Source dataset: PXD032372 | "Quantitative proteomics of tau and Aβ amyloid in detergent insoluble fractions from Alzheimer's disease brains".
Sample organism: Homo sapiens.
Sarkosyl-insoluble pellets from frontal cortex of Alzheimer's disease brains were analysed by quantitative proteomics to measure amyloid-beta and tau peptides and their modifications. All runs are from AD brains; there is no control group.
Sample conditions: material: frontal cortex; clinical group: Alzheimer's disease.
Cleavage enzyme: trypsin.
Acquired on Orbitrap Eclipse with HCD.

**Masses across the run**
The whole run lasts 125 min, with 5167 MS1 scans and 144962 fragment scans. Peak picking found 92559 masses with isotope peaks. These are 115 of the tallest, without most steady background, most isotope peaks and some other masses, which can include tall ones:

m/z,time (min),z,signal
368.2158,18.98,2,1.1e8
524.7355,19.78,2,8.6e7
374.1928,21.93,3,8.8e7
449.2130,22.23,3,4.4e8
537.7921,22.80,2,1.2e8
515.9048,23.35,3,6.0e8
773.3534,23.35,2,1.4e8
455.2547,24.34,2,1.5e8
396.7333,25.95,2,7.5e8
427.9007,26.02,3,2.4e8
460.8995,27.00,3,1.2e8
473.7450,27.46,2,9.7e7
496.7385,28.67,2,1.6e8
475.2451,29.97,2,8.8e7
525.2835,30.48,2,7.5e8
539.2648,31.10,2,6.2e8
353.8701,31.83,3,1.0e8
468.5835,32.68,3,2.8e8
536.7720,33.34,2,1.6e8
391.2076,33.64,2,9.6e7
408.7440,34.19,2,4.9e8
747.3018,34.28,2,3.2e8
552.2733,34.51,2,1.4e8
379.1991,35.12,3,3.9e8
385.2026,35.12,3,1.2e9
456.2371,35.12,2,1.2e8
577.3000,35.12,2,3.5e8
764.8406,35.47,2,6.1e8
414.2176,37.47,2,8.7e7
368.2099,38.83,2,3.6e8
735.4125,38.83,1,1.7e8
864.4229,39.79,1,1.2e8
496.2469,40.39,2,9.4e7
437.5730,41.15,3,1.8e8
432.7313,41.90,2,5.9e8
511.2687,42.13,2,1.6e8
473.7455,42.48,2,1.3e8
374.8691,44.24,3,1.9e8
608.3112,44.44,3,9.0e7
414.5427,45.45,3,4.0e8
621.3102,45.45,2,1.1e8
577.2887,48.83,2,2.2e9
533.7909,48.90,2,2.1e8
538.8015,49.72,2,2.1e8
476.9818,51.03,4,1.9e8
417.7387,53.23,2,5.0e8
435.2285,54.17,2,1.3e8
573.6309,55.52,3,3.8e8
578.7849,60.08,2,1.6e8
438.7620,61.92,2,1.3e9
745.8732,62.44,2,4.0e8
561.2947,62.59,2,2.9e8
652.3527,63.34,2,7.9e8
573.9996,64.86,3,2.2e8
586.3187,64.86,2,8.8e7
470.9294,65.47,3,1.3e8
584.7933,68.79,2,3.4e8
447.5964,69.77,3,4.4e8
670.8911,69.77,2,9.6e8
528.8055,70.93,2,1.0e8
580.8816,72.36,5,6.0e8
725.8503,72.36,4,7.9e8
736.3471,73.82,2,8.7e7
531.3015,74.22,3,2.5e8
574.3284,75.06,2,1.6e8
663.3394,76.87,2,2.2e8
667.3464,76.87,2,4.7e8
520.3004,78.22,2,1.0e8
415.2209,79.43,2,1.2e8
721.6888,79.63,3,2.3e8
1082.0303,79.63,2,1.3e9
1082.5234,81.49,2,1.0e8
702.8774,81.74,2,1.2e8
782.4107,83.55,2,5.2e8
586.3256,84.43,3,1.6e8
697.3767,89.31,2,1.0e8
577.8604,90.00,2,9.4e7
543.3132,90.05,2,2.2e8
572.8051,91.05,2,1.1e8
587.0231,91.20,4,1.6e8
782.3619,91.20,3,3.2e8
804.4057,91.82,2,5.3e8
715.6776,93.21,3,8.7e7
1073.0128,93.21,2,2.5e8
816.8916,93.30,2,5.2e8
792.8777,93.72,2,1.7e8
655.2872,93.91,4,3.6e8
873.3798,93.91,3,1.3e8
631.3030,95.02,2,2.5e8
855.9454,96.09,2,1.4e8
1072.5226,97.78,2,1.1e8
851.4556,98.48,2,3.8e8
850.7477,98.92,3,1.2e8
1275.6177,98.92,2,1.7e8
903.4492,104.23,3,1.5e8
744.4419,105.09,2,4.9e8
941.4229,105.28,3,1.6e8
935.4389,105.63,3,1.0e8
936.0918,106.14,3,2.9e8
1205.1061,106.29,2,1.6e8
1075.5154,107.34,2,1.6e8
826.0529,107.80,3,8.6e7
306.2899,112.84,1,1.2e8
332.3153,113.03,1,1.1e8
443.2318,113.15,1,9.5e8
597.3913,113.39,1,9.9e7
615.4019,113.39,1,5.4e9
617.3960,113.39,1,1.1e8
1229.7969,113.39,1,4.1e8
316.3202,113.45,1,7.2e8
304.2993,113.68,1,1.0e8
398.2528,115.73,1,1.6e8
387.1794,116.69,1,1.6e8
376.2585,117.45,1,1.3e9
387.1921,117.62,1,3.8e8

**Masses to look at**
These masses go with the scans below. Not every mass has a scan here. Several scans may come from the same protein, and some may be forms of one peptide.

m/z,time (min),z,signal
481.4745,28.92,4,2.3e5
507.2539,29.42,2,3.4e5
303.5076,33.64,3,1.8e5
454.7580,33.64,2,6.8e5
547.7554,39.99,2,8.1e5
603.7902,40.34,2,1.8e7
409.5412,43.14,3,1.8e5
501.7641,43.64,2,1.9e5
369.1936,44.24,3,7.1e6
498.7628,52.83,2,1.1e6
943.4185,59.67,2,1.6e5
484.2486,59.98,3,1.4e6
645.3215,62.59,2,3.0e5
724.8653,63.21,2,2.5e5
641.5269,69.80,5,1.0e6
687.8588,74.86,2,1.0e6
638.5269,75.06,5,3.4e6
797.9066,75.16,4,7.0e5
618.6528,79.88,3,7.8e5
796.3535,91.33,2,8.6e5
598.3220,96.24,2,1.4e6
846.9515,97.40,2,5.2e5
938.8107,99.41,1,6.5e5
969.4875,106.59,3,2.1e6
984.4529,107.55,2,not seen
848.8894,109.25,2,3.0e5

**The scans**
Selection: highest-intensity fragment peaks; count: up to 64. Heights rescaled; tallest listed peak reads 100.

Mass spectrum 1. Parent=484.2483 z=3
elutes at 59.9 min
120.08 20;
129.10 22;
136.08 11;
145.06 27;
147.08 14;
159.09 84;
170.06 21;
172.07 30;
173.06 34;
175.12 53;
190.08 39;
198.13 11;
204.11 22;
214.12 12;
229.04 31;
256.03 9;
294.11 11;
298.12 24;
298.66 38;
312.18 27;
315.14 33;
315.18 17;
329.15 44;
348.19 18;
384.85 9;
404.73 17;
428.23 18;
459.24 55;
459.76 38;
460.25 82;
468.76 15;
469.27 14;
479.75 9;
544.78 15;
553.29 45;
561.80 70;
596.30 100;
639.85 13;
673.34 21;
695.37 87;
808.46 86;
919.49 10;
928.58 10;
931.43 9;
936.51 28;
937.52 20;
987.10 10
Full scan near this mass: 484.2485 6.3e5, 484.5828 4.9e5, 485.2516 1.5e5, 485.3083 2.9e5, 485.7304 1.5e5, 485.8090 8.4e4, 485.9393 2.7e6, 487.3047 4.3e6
Assignments:
* 175.12 = y1
* 312.18 = y2
* 459.24 = y3
* 596.30 = y4
* 298.66 = y4^2
* 695.37 = y5
* 348.19 = y5^2
* 808.46 = y6
* 404.73 = y6^2
* 936.51 = y7
* 468.76 = y7^2
* 561.80 = y8^2
* 639.85 = y9^2
* 173.06 = b2
* 329.15 = b3
* 428.23 = b7^2
* 919.49 = y7-NH3
* 460.25 = y7-NH3^2
* 553.29 = y8-NH3^2
* 145.06 = a2
* 214.12 = int GK[Formyl]
* 315.14 = int WQ
* 120.08 = imm(F)
* 159.09 = imm(W)
Ranking: {"DGK[Formyl]WQIVHFHR": "90%"}

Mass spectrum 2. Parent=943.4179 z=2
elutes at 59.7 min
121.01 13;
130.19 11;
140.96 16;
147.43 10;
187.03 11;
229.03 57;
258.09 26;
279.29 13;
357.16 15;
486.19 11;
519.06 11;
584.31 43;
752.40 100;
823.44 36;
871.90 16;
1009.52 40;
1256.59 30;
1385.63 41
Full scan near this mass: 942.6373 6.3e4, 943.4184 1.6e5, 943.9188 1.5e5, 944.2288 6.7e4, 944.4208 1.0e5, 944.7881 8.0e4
Assignments:
* 584.31 = y6
* 752.40 = y8
* 823.44 = y9
* 1009.52 = y10
* 1256.59 = y12
* 1385.63 = y13
* 258.09 = int PC[Carbamidomethyl]
* 357.16 = int PC[Carbamidomethyl]V
Ranking: {"GSPC[Carbamidomethyl]VESC[Carbamidomethyl]WAPAPGSPAR": "90%"}

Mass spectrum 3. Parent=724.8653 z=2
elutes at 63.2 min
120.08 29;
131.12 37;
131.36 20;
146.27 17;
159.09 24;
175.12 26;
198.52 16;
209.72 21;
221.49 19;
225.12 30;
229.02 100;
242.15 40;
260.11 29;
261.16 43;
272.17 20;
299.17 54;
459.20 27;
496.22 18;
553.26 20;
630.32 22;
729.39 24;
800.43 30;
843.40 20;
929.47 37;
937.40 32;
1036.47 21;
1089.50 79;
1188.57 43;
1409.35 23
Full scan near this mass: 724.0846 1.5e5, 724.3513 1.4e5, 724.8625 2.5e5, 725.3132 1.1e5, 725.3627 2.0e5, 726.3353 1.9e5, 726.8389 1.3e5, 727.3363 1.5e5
Assignments:
* 175.12 = y1
* 272.17 = y2
* 630.32 = y5
* 729.39 = y6
* 800.43 = y7
* 929.47 = y8
* 1089.50 = y9
* 1188.57 = y10
* 261.16 = b2
* 299.17 = int AVQ
* 120.08 = imm(F)
Ranking: {"LFVC[Carbamidomethyl]EAVQETPR": "99%"}

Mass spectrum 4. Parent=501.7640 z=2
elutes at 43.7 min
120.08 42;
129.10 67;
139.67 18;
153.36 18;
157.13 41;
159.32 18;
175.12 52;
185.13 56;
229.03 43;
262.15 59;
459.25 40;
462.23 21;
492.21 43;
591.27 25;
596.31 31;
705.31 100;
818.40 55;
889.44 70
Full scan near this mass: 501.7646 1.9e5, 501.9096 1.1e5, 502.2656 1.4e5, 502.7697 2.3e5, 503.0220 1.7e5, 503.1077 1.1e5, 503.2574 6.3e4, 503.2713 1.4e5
Assignments:
* 175.12 = y1
* 262.15 = y2
* 492.21 = y4
* 591.27 = y5
* 705.31 = y6
* 818.40 = y7
* 889.44 = y8
* 185.13 = b2
* 157.13 = a2
Ranking: {"IALNVDDSR": "99%"}

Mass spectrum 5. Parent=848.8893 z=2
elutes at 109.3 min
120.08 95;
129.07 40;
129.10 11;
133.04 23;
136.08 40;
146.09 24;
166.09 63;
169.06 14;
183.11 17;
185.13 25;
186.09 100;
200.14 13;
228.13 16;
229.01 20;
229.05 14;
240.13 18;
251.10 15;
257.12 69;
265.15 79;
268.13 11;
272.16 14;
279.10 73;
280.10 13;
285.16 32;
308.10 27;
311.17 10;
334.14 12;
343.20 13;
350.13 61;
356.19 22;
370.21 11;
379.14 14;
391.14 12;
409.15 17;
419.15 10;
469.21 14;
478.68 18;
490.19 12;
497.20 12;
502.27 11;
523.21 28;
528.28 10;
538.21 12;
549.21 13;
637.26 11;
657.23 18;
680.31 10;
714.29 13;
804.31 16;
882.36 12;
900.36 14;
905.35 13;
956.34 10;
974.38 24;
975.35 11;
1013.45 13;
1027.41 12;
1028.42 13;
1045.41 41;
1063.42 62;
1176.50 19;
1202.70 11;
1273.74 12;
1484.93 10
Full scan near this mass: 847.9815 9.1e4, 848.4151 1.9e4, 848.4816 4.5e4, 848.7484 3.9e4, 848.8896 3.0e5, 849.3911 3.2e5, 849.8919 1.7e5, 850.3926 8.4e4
Assignments:
* 166.09 = y1
* 265.15 = y2
* 279.10 = b2
* 350.13 = b3
* 497.20 = b4
* 657.23 = b5
* 804.31 = b6
* 905.35 = b7
* 1063.42 = b9
* 1176.50 = b10
* 974.38 = b8-H2O
* 1045.41 = b9-H2O
* 251.10 = a2
* 469.21 = a4
* 129.07 = int AG
* 185.13 = int AL
* 186.09 = int GQ
* 200.14 = int QV-CO
* 228.13 = int QV
* 257.12 = int AGQ
* 272.16 = int SAL
* 285.16 = int GQV
* 308.10 = int FC[Carbamidomethyl]
* 334.14 = int DAF
* 343.20 = int SALA
* 356.19 = int AGQV
* 370.21 = int LAGQ
* 379.14 = int AFC[Carbamidomethyl]
* 391.14 = int C[Carbamidomethyl]FT-H2O
* 409.15 = int C[Carbamidomethyl]FT
* 120.08 = imm(F)
* 133.04 = imm(C(cam))
* 136.08 = imm(Y)
Ranking: {"YDAFC[Carbamidomethyl]FTSALAGQVF": "99%"}

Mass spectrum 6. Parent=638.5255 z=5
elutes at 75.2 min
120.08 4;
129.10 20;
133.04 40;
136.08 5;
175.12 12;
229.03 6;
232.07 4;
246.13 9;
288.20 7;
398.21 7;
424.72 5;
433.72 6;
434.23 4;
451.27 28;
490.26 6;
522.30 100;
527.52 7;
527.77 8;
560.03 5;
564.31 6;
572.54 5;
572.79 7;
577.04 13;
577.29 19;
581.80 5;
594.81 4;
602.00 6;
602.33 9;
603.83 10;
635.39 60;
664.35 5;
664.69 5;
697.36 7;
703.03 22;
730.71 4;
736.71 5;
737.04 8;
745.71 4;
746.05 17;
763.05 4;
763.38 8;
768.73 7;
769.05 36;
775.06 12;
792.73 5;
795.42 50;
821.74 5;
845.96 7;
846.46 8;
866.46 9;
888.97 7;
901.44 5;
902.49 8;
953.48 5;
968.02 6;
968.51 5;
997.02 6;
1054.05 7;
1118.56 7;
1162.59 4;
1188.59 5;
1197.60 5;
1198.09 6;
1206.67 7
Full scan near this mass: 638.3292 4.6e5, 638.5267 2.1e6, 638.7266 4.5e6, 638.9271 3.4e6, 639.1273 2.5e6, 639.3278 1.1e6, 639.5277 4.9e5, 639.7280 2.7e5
Assignments:
* 175.12 = y1
* 288.20 = y2
* 451.27 = y3
* 522.30 = y4
* 635.39 = y5
* 795.42 = y6
* 398.21 = y6^2
* 866.46 = y7
* 953.48 = y8
* 664.35 = b6
* 433.72 = b8^2
* 490.26 = b9^2
* 1206.67 = b11
* 603.83 = b11^2
* 845.96 = b15^2
* 564.31 = b15^3
* 902.49 = b16^2
* 602.00 = b16^3
* 968.02 = b17^2
* 664.69 = b18^3
* 1054.05 = b19^2
* 703.03 = b19^3
* 1118.56 = b20^2
* 746.05 = b20^3
* 775.06 = b21^3
* 1197.60 = b22^2
* 434.23 = y3-NH3
* 424.72 = b8-H2O^2
* 1188.59 = b22-H2O^2
* 232.07 = int AC[Carbamidomethyl]
* 133.04 = imm(C(cam))
* 136.08 = imm(Y)
* 602.33 = b16^3 iso1
* 846.46 = b15^2 iso1
Ranking: {"N[Deamidated]SKPVHTTILNPHIHLMGDESAC[Carbamidomethyl]IAYIR": "85%", "NSKPVHTTILN[Deamidated]PHIHLMGDESAC[Carbamidomethyl]IAYIR": "10%"}

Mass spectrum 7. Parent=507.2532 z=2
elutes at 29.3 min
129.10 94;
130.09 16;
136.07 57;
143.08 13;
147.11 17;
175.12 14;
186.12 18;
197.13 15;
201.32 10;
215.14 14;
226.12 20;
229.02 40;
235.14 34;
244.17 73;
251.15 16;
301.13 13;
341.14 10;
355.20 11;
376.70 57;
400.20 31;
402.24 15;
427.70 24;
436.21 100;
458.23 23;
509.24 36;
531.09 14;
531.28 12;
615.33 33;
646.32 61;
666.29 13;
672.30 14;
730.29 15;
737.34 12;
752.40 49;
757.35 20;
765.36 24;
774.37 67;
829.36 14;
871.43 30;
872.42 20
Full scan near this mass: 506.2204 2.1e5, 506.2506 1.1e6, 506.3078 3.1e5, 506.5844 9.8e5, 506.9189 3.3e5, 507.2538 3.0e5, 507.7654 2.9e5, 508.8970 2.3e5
Assignments:
* 175.12 = y1
* 402.24 = y4
* 531.28 = y5
* 646.32 = y6
* 774.37 = y7
* 871.43 = y8
* 436.21 = y8^2
* 143.08 = b2
* 757.35 = y7-NH3
* 427.70 = y8-NH3^2
* 341.14 = int PQD
Ranking: {"AAPQDELGGR": "99%"}

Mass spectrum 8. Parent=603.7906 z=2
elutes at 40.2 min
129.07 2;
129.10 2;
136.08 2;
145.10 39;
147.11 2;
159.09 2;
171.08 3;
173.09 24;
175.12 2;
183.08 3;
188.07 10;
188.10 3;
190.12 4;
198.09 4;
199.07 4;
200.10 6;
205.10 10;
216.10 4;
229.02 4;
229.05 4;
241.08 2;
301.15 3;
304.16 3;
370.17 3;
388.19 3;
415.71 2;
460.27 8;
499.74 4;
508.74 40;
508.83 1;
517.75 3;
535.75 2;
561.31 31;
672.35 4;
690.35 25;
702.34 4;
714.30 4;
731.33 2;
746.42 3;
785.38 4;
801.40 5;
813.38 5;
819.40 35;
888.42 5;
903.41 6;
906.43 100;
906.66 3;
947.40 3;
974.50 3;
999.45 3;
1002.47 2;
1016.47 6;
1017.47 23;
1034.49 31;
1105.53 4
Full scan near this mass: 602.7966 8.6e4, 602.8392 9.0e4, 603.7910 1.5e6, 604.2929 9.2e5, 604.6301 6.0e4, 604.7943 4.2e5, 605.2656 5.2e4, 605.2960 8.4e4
Assignments:
* 205.10 = y1
* 304.16 = y2
* 460.27 = y3
* 561.31 = y4
* 690.35 = y5
* 819.40 = y6
* 906.43 = y7
* 1034.49 = y8
* 517.75 = y8^2
* 1105.53 = y9
* 173.09 = b2
* 301.15 = b3
* 388.19 = b4
* 903.41 = b8
* 1002.47 = b9
* 672.35 = y5-H2O
* 801.40 = y6-H2O
* 888.42 = y7-H2O
* 1016.47 = y8-H2O
* 1017.47 = y8-NH3
* 508.74 = y8-H2O^2
* 370.17 = b4-H2O
* 145.10 = a2
* 188.10 = int QS-CO
* 198.09 = int QS-H2O
* 200.10 = int AQ
* 216.10 = int QS
* 159.09 = imm(W)
Ranking: {"TAQSEETRVW": "99%"}

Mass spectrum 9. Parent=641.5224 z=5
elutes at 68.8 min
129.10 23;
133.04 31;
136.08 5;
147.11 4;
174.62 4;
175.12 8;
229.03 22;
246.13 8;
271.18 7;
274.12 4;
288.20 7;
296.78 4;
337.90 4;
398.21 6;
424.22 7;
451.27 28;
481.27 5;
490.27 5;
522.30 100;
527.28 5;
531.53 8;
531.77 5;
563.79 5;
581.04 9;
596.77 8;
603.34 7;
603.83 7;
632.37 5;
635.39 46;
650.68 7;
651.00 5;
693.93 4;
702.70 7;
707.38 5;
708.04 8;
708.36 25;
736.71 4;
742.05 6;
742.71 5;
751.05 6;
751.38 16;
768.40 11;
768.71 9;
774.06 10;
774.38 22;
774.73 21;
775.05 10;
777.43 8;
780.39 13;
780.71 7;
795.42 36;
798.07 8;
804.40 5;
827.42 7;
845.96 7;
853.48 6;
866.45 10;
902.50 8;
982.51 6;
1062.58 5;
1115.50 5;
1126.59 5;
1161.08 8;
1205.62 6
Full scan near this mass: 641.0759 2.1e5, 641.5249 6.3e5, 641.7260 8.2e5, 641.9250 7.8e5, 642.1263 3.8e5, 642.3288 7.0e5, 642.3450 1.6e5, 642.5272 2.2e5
Assignments: -
Ranking: no confident match

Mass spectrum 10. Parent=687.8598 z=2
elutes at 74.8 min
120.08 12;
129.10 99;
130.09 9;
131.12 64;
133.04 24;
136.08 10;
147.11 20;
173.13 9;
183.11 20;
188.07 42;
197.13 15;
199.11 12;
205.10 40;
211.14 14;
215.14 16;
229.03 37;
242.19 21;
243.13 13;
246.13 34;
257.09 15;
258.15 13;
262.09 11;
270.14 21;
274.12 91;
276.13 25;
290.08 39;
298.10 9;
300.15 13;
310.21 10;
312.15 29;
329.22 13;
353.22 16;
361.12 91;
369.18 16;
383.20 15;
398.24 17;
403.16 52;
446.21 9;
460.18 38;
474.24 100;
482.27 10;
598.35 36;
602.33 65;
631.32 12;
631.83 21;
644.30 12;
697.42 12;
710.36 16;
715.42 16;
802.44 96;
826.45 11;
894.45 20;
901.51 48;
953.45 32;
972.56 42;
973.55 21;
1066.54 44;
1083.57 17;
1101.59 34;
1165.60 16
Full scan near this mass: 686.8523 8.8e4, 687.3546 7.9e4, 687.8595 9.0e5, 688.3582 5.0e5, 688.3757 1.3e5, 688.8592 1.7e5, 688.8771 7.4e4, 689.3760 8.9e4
Assignments:
* 205.10 = y1
* 276.13 = y2
* 474.24 = y4
* 602.33 = y5
* 715.42 = y6
* 802.44 = y7
* 901.51 = y8
* 972.56 = y9
* 1101.59 = y10
* 631.32 = y11^2
* 274.12 = b2
* 403.16 = b3
* 1083.57 = y10-H2O
* 246.13 = a2
* 258.15 = int AVS
* 270.14 = int PTA
* 329.22 = int SLK
* 361.12 = int C[Carbamidomethyl]EA
* 460.18 = int C[Carbamidomethyl]EAV
* 133.04 = imm(C(cam))
Ranking: {"IC[Carbamidomethyl]EAVSLKPTAW": "99%"}

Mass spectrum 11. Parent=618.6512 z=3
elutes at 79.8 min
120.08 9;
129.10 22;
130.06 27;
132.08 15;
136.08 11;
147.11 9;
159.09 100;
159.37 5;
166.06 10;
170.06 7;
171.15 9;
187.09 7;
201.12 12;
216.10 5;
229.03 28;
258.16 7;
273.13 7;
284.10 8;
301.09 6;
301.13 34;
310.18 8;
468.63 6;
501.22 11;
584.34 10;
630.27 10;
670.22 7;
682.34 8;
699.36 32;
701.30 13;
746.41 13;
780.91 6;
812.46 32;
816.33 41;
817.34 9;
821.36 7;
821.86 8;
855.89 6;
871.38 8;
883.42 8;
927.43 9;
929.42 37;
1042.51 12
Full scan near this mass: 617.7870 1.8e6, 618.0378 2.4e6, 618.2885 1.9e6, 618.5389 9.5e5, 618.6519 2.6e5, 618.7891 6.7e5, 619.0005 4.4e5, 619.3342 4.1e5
Assignments:
* 147.11 = y1
* 501.22 = y4
* 630.27 = y5
* 701.30 = y6
* 816.33 = y7
* 929.42 = y8
* 1042.51 = y9
* 699.36 = b6
* 812.46 = b7
* 129.10 = y1-H2O
* 682.34 = b6-NH3
* 201.12 = a2
Ranking: {"DLKLDNILLDAEGHC[Carbamidomethyl]K": "99%"}

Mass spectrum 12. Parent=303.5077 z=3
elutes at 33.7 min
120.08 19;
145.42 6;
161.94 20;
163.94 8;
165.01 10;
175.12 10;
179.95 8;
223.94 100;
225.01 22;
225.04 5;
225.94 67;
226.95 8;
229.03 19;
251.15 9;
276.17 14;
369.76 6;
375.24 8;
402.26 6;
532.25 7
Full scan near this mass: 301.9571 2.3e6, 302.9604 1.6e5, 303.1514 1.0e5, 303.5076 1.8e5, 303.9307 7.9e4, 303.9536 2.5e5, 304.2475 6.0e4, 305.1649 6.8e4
Assignments:
* 175.12 = y1
* 276.17 = y2
* 375.24 = y3
* 251.15 = b2
Ranking: {"LHPWVTR": "90%"}

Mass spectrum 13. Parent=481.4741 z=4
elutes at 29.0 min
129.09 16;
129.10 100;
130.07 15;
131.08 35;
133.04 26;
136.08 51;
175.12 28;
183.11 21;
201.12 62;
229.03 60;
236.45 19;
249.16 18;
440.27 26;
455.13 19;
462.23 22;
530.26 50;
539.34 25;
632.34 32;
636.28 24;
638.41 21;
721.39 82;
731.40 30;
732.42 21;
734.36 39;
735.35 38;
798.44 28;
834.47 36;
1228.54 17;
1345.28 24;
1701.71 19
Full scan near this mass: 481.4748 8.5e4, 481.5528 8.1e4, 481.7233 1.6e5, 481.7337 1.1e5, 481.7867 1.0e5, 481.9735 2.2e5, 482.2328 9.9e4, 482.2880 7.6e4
Assignments:
* 175.12 = y1
* 440.27 = y3
* 539.34 = y4
* 638.41 = y5
* 798.44 = y6
* 530.26 = y8^2
* 133.04 = imm(C(cam))
* 136.08 = imm(Y)
Ranking: {"QGYQC[Carbamidomethyl]QVC[Carbamidomethyl]TC[Carbamidomethyl]VVHKR": "90%"}

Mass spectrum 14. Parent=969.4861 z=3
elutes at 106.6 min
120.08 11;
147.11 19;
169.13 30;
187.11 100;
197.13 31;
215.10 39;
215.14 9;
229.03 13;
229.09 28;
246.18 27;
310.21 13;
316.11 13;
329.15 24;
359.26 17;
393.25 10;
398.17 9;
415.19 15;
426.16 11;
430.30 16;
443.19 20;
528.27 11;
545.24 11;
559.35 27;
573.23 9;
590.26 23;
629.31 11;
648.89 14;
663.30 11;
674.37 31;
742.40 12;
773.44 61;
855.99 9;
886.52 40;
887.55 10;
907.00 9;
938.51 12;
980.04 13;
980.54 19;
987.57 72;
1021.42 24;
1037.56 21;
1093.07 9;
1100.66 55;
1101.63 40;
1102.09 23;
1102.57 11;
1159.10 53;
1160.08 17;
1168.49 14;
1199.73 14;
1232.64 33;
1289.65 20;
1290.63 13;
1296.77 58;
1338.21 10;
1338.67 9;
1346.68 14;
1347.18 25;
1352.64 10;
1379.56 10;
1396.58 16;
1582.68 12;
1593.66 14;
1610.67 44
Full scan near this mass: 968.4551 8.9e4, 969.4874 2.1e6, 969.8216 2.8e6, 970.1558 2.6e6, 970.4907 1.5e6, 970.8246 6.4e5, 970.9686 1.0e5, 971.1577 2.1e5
Assignments:
* 147.11 = y1
* 246.18 = y2
* 359.26 = y3
* 430.30 = y4
* 559.35 = y5
* 674.37 = y6
* 773.44 = y7
* 886.52 = y8
* 987.57 = y9
* 1100.66 = y10
* 1199.73 = y11
* 1296.77 = y12
* 648.89 = y12^2
* 855.99 = y15^2
* 980.04 = y17^2
* 1037.56 = y18^2
* 1159.10 = y20^2
* 1232.64 = y21^2
* 1289.65 = y22^2
* 1346.68 = y23^2
* 215.10 = b2
* 329.15 = b3
* 443.19 = b4
* 590.26 = b5
* 1610.67 = b13
* 1093.07 = y19-NH3^2
* 426.16 = b4-NH3
* 573.23 = b5-NH3
* 1593.66 = b13-NH3
* 187.11 = a2
* 1582.68 = a13
* 169.13 = int PV-CO
* 197.13 = int PV
* 215.14 = int LT
* 229.09 = int NN
* 310.21 = int PVL
* 316.11 = int DEA
* 120.08 = imm(F)
* 980.54 = y17^2 iso1
* 1347.18 = y23^2 iso1
Ranking: {"DVNNFDQDFTREEPVLTLVDEAIVK": "99%"}

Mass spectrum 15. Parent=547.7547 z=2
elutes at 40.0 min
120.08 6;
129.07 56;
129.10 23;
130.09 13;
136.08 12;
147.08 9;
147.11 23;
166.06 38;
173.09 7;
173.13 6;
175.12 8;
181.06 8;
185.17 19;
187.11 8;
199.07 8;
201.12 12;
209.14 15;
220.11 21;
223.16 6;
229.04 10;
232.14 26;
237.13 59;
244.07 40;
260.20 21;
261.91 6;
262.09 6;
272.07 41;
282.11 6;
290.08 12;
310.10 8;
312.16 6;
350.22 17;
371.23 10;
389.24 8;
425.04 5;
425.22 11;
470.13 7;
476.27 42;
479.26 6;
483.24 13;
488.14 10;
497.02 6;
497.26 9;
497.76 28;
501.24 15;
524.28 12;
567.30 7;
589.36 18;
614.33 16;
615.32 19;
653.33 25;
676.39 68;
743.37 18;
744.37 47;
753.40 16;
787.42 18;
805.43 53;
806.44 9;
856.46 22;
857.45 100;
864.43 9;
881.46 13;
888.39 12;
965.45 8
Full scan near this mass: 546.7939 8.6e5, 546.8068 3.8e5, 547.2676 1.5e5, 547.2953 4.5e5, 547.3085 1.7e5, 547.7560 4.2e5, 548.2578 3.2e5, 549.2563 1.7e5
Assignments:
* 147.11 = y1
* 260.20 = y2
* 389.24 = y3
* 476.27 = y4
* 589.36 = y5
* 676.39 = y6
* 805.43 = y7
* 483.24 = y8^2
* 290.08 = b2
* 129.10 = y1-H2O
* 130.09 = y1-NH3
* 371.23 = y3-H2O
* 787.42 = y7-H2O
* 272.07 = b2-H2O
* 488.14 = b4-H2O
* 262.09 = a2
Ranking: {"EC[Carbamidomethyl]ESLSELK": "99%"}
Likely co-fragmented peptide: VHIEIGPDGR/2 at m/z 546.79, with y1 175.12, y2 232.14, b2 237.13, b3 350.22, b4 479.26, y5 501.24, y6 614.33, y7 743.37, y8 856.46

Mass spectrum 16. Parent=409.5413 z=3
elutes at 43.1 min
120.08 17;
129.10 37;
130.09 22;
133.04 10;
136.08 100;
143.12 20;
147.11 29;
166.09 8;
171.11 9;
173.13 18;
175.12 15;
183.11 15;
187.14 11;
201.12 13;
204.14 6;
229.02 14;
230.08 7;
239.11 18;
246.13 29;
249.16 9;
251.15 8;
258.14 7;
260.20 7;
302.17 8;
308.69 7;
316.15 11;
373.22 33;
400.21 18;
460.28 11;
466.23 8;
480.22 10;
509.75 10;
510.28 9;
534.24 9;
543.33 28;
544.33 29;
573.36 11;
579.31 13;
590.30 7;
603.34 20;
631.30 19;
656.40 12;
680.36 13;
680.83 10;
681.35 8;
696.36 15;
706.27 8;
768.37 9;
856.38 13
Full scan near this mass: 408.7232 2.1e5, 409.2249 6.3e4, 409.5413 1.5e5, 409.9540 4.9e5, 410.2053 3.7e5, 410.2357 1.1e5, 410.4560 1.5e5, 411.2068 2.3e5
Assignments:
* 175.12 = y1
* 373.22 = y3
* 510.28 = y4
* 696.36 = y5
* 856.38 = y6
* 171.11 = b2
* 258.14 = b3
* 143.12 = a2
* 133.04 = imm(C(cam))
Ranking: {"VASLC[Carbamidomethyl]WHPTR": "99%"}

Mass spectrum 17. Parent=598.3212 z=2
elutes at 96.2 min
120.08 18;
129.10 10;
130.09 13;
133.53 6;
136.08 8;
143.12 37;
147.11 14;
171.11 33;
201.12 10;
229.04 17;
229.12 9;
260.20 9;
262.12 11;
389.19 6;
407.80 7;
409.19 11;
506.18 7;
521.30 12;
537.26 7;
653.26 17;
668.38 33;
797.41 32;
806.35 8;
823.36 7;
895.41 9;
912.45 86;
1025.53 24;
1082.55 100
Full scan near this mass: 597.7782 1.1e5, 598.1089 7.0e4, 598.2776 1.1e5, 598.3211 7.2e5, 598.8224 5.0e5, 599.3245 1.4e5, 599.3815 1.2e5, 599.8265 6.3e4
Assignments:
* 147.11 = y1
* 260.20 = y2
* 521.30 = y4
* 668.38 = y5
* 797.41 = y6
* 912.45 = y7
* 1025.53 = y8
* 1082.55 = y9
* 171.11 = b2
* 129.10 = y1-H2O
* 130.09 = y1-NH3
* 143.12 = a2
* 201.12 = int LD-CO
* 229.12 = int LD
* 262.12 = int FN
* 409.19 = int FNF
* 120.08 = imm(F)
Ranking: {"LGLDEFNFIK": "99%"}

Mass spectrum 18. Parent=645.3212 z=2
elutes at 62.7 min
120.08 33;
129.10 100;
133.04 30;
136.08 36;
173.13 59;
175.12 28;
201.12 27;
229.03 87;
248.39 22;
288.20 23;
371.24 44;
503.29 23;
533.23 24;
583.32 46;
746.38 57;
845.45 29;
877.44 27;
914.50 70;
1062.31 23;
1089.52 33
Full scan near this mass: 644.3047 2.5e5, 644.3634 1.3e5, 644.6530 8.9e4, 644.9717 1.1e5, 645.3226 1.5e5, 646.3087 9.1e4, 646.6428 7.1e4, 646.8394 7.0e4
Assignments:
* 175.12 = y1
* 371.24 = y3
* 583.32 = y5
* 746.38 = y6
* 845.45 = y7
* 1089.52 = y9
* 201.12 = b2
* 173.13 = a2
* 136.08 = imm(Y)
Ranking: {"SLDEVYPDPVR": "99%"}

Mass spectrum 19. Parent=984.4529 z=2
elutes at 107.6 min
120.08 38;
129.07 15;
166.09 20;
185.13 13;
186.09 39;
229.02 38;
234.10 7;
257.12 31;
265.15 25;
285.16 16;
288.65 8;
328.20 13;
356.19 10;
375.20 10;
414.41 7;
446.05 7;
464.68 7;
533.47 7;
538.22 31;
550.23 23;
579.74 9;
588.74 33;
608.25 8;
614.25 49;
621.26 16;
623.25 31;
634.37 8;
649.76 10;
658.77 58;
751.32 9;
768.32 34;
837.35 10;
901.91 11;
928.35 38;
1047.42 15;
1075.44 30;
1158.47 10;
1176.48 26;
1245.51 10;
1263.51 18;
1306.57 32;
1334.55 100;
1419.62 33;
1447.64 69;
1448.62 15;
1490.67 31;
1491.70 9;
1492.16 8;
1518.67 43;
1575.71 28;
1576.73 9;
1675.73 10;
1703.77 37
Against scan 5, this peptide measures about 271.13 Da heavier. Recurring here: that scan's y1 and y2. Shifted by that mass: that scan's b2 to 550.23 (b4 here), b3 to 621.26 (b5 here), b4 to 768.32 (b6 here), b5 to 928.35 (b7 here), b6 to 1075.44 (b8 here).
Assignments:
* 166.09 = y1
* 265.15 = y2
* 634.37 = y6
* 550.23 = b4
* 621.26 = b5
* 768.32 = b6
* 928.35 = b7
* 1075.44 = b8
* 538.22 = b8^2
* 1176.48 = b9
* 588.74 = b9^2
* 1263.51 = b10
* 1334.55 = b11
* 1447.64 = b12
* 1518.67 = b13
* 1575.71 = b14
* 1703.77 = b15
* 901.91 = b16^2
* 375.20 = y3-H2O
* 1158.47 = b9-H2O
* 579.74 = b9-H2O^2
* 1245.51 = b10-H2O
* 623.25 = b10-H2O^2
* 658.77 = b11-H2O^2
* 751.32 = b13-NH3^2
* 1490.67 = a13
* 129.07 = int AG
* 185.13 = int AL
* 186.09 = int GQ
* 257.12 = int AGQ
* 285.16 = int GQV
* 356.19 = int AGQV
* 120.08 = imm(F)
Ranking: {"DRYDAFC[Carbamidomethyl]FTSALAGQVF": "99%"}

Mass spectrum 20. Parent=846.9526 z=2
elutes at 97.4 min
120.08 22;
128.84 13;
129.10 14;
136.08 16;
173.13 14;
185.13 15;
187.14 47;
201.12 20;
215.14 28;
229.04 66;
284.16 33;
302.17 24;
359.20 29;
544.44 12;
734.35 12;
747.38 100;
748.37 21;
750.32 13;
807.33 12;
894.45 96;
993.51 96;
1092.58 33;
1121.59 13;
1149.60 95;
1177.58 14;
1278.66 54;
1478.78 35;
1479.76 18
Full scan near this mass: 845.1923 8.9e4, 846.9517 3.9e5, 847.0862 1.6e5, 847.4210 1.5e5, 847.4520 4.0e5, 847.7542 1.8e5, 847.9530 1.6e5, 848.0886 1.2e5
Assignments:
* 359.20 = y3
* 747.38 = y6
* 894.45 = y7
* 993.51 = y8
* 1092.58 = y9
* 1149.60 = y10
* 1278.66 = y11
* 215.14 = b2
* 302.17 = b3
* 284.16 = b3-H2O
* 187.14 = a2
* 173.13 = int LS-CO
* 201.12 = int LS
* 120.08 = imm(F)
* 136.08 = imm(Y)
Ranking: {"TLSLEGVVFPYQPSR": "99%"}

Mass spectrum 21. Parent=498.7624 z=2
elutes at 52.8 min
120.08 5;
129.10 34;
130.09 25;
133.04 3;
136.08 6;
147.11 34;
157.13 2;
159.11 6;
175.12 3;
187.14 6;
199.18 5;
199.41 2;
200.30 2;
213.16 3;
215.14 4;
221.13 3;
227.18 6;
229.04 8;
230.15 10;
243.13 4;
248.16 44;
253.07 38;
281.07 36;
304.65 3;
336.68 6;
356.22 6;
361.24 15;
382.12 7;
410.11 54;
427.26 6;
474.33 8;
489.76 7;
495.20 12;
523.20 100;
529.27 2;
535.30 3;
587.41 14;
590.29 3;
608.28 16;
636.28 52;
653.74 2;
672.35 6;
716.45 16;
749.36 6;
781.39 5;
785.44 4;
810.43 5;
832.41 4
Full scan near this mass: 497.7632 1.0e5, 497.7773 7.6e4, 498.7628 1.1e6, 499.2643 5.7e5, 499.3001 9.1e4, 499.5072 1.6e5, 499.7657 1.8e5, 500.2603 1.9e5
Assignments:
* 147.11 = y1
* 248.16 = y2
* 361.24 = y3
* 474.33 = y4
* 587.41 = y5
* 716.45 = y6
* 427.26 = y7^2
* 281.07 = b2
* 410.11 = b3
* 523.20 = b4
* 636.28 = b5
* 749.36 = b6
* 129.10 = y1-H2O
* 130.09 = y1-NH3
* 230.15 = y2-H2O
* 253.07 = a2
* 382.12 = a3
* 608.28 = a5
* 489.76 = parent-H2O^2
* 187.14 = int IT-CO
* 199.18 = int LI-CO
* 215.14 = int IT
* 227.18 = int LI
* 243.13 = int EL
* 356.22 = int ELI
Ranking: {"C[Pyro-carbamidomethyl]HELIITK": "90%"}

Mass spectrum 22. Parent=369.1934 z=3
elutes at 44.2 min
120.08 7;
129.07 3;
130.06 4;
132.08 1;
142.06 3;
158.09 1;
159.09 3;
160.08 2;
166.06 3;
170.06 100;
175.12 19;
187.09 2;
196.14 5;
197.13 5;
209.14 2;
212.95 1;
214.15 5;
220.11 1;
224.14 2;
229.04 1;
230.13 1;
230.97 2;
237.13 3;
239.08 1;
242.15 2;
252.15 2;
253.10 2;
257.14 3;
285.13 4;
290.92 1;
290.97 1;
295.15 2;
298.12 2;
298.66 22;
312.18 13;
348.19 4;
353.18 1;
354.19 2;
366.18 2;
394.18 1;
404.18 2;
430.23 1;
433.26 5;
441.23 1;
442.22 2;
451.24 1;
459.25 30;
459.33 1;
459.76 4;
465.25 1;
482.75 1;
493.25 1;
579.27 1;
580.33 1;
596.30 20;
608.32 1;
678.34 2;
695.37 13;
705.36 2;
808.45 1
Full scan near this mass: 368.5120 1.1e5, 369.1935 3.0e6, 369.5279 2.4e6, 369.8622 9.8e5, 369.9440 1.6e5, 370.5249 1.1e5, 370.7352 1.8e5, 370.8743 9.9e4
Against scan 1, the neutral mass is about 345.16 Da lighter. Recurring here: that scan's y1, y2, y3, y4, y4^2, y5, y5^2 and y6.
Assignments:
* 175.12 = y1
* 312.18 = y2
* 459.25 = y3
* 230.13 = y3^2
* 596.30 = y4
* 298.66 = y4^2
* 695.37 = y5
* 348.19 = y5^2
* 808.45 = y6
* 298.12 = b2
* 158.09 = y1-NH3
* 295.15 = y2-NH3
* 442.22 = y3-NH3
* 579.27 = y4-NH3
* 394.18 = b3-NH3
* 493.25 = b4-NH3
* 209.14 = int VH-CO
* 237.13 = int VH
* 257.14 = int HF-CO
* 285.13 = int HF
* 120.08 = imm(F)
* 159.09 = imm(W)
Ranking: {"WQ[Ammonia-loss]IVHFHR": "75%"}

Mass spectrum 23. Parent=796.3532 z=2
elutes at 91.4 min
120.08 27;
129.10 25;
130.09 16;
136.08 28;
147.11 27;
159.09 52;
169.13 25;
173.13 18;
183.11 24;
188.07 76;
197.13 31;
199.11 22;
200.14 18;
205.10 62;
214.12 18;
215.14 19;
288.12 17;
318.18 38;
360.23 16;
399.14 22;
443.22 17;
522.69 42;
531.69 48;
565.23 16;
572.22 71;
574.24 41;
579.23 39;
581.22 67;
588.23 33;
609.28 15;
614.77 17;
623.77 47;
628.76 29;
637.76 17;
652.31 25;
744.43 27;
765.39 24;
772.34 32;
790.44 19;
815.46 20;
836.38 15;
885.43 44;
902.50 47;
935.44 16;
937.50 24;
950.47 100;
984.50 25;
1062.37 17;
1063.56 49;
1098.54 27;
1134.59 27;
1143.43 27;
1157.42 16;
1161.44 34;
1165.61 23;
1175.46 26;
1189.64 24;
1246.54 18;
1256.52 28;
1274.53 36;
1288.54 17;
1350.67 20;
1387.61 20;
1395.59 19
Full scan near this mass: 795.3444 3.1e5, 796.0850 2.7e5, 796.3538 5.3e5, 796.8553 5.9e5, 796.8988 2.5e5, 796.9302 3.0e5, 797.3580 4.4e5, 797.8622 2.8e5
Assignments:
* 205.10 = y1
* 318.18 = y2
* 574.24 = y9^2
* 1395.59 = y11
* 197.13 = b2
* 1161.44 = b10
* 581.22 = b10^2
* 1274.53 = b11
* 637.76 = b11^2
* 1387.61 = b12
* 565.23 = y9-H2O^2
* 1143.43 = b10-H2O
* 572.22 = b10-H2O^2
* 1256.52 = b11-H2O
* 628.76 = b11-H2O^2
* 169.13 = a2
* 1246.54 = a11
* 120.08 = imm(F)
* 159.09 = imm(W)
Ranking: {"VPTFC[Carbamidomethyl]DHC[Carbamidomethyl]GSLLW": "70%"}

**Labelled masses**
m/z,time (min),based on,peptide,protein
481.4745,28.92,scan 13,QGYQC[Carbamidomethyl]QVC[Carbamidomethyl]TC[Carbamidomethyl]VVHKR,PRKCE (or a close relative)
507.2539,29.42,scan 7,AAPQDELGGR,CAMKK2
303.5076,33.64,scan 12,LHPWVTR,CAMKK2
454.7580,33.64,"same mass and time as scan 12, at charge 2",LHPWVTR,CAMKK2
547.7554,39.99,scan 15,EC[Carbamidomethyl]ESLSELK,CAMKK2
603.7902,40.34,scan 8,TAQSEETRVW,CAMK2A
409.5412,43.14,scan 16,VASLC[Carbamidomethyl]WHPTR,IFT140
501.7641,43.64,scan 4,IALNVDDSR,PRKCE
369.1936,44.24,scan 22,WQ[Ammonia-loss]IVHFHR (uncertain),"CAMK2A, if the peptide is right"
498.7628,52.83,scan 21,C[Pyro-carbamidomethyl]HELIITK,PRKCE
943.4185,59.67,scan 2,GSPC[Carbamidomethyl]VESC[Carbamidomethyl]WAPAPGSPAR,CAMKK2
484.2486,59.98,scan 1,DGK[Formyl]WQIVHFHR,CAMK2A
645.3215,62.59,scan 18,SLDEVYPDPVR,AARS2
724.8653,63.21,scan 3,LFVC[Carbamidomethyl]EAVQETPR,IFT140
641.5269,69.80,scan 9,no label,-
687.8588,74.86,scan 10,IC[Carbamidomethyl]EAVSLKPTAW,PRKCE
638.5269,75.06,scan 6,N[Deamidated]SKPVHTTILNPHIHLMGDESAC[Carbamidomethyl]IAYIR (site uncertain),CAMK2A
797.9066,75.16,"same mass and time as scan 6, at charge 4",N[Deamidated]SKPVHTTILNPHIHLMGDESAC[Carbamidomethyl]IAYIR (site uncertain),CAMK2A
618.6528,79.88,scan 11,DLKLDNILLDAEGHC[Carbamidomethyl]K,PRKCE
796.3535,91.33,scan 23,VPTFC[Carbamidomethyl]DHC[Carbamidomethyl]GSLLW (uncertain),"PRKCE (or a close relative), if the peptide is right"
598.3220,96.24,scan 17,LGLDEFNFIK,PRKCE
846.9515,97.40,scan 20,TLSLEGVVFPYQPSR,HAPLN2
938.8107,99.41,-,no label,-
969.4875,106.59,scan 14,DVNNFDQDFTREEPVLTLVDEAIVK,PRKCE
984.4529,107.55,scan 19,DRYDAFC[Carbamidomethyl]FTSALAGQVF,HAPLN2
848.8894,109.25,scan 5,YDAFC[Carbamidomethyl]FTSALAGQVF,HAPLN2

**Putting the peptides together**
- Scans 1, 6 and 8: 3 peptides of Calcium/calmodulin-dependent protein kinase type II subunit alpha (CAMK2A, Q9UQM7). These scans cover residues 406-433, 446-455 and 459-469 of its 478 residues. Scan 22 may belong here too.
- Scans 2, 7, 12 and 15: 4 peptides of Calcium/calmodulin-dependent protein kinase kinase 2 (CAMKK2, Q96RR4). These scans cover residues 14-23, 442-448, 524-532 and 558-575 of its 588 residues.
- Scans 3 and 16: 2 peptides of Intraflagellar transport protein 140 homolog (IFT140, Q96RY7). These scans cover residues 64-73 and 660-671 of its 1462 residues.
- Scans 4, 10, 11, 13, 14, 17 and 21: 7 peptides of Protein kinase C epsilon type (PRKCE, Q02156). These scans cover residues 12-23, 42-50, 197-219, 403-412, 532-547 and 694-718 of its 737 residues. 1 of the peptides could also come from a close relative. Scan 23 may belong here too.
- Scans 5, 19 and 20: 3 peptides of Hyaluronan and proteoglycan link protein 2 (HAPLN2, Q9GZV7). These scans cover residues 142-156 and 234-250 of its 340 residues.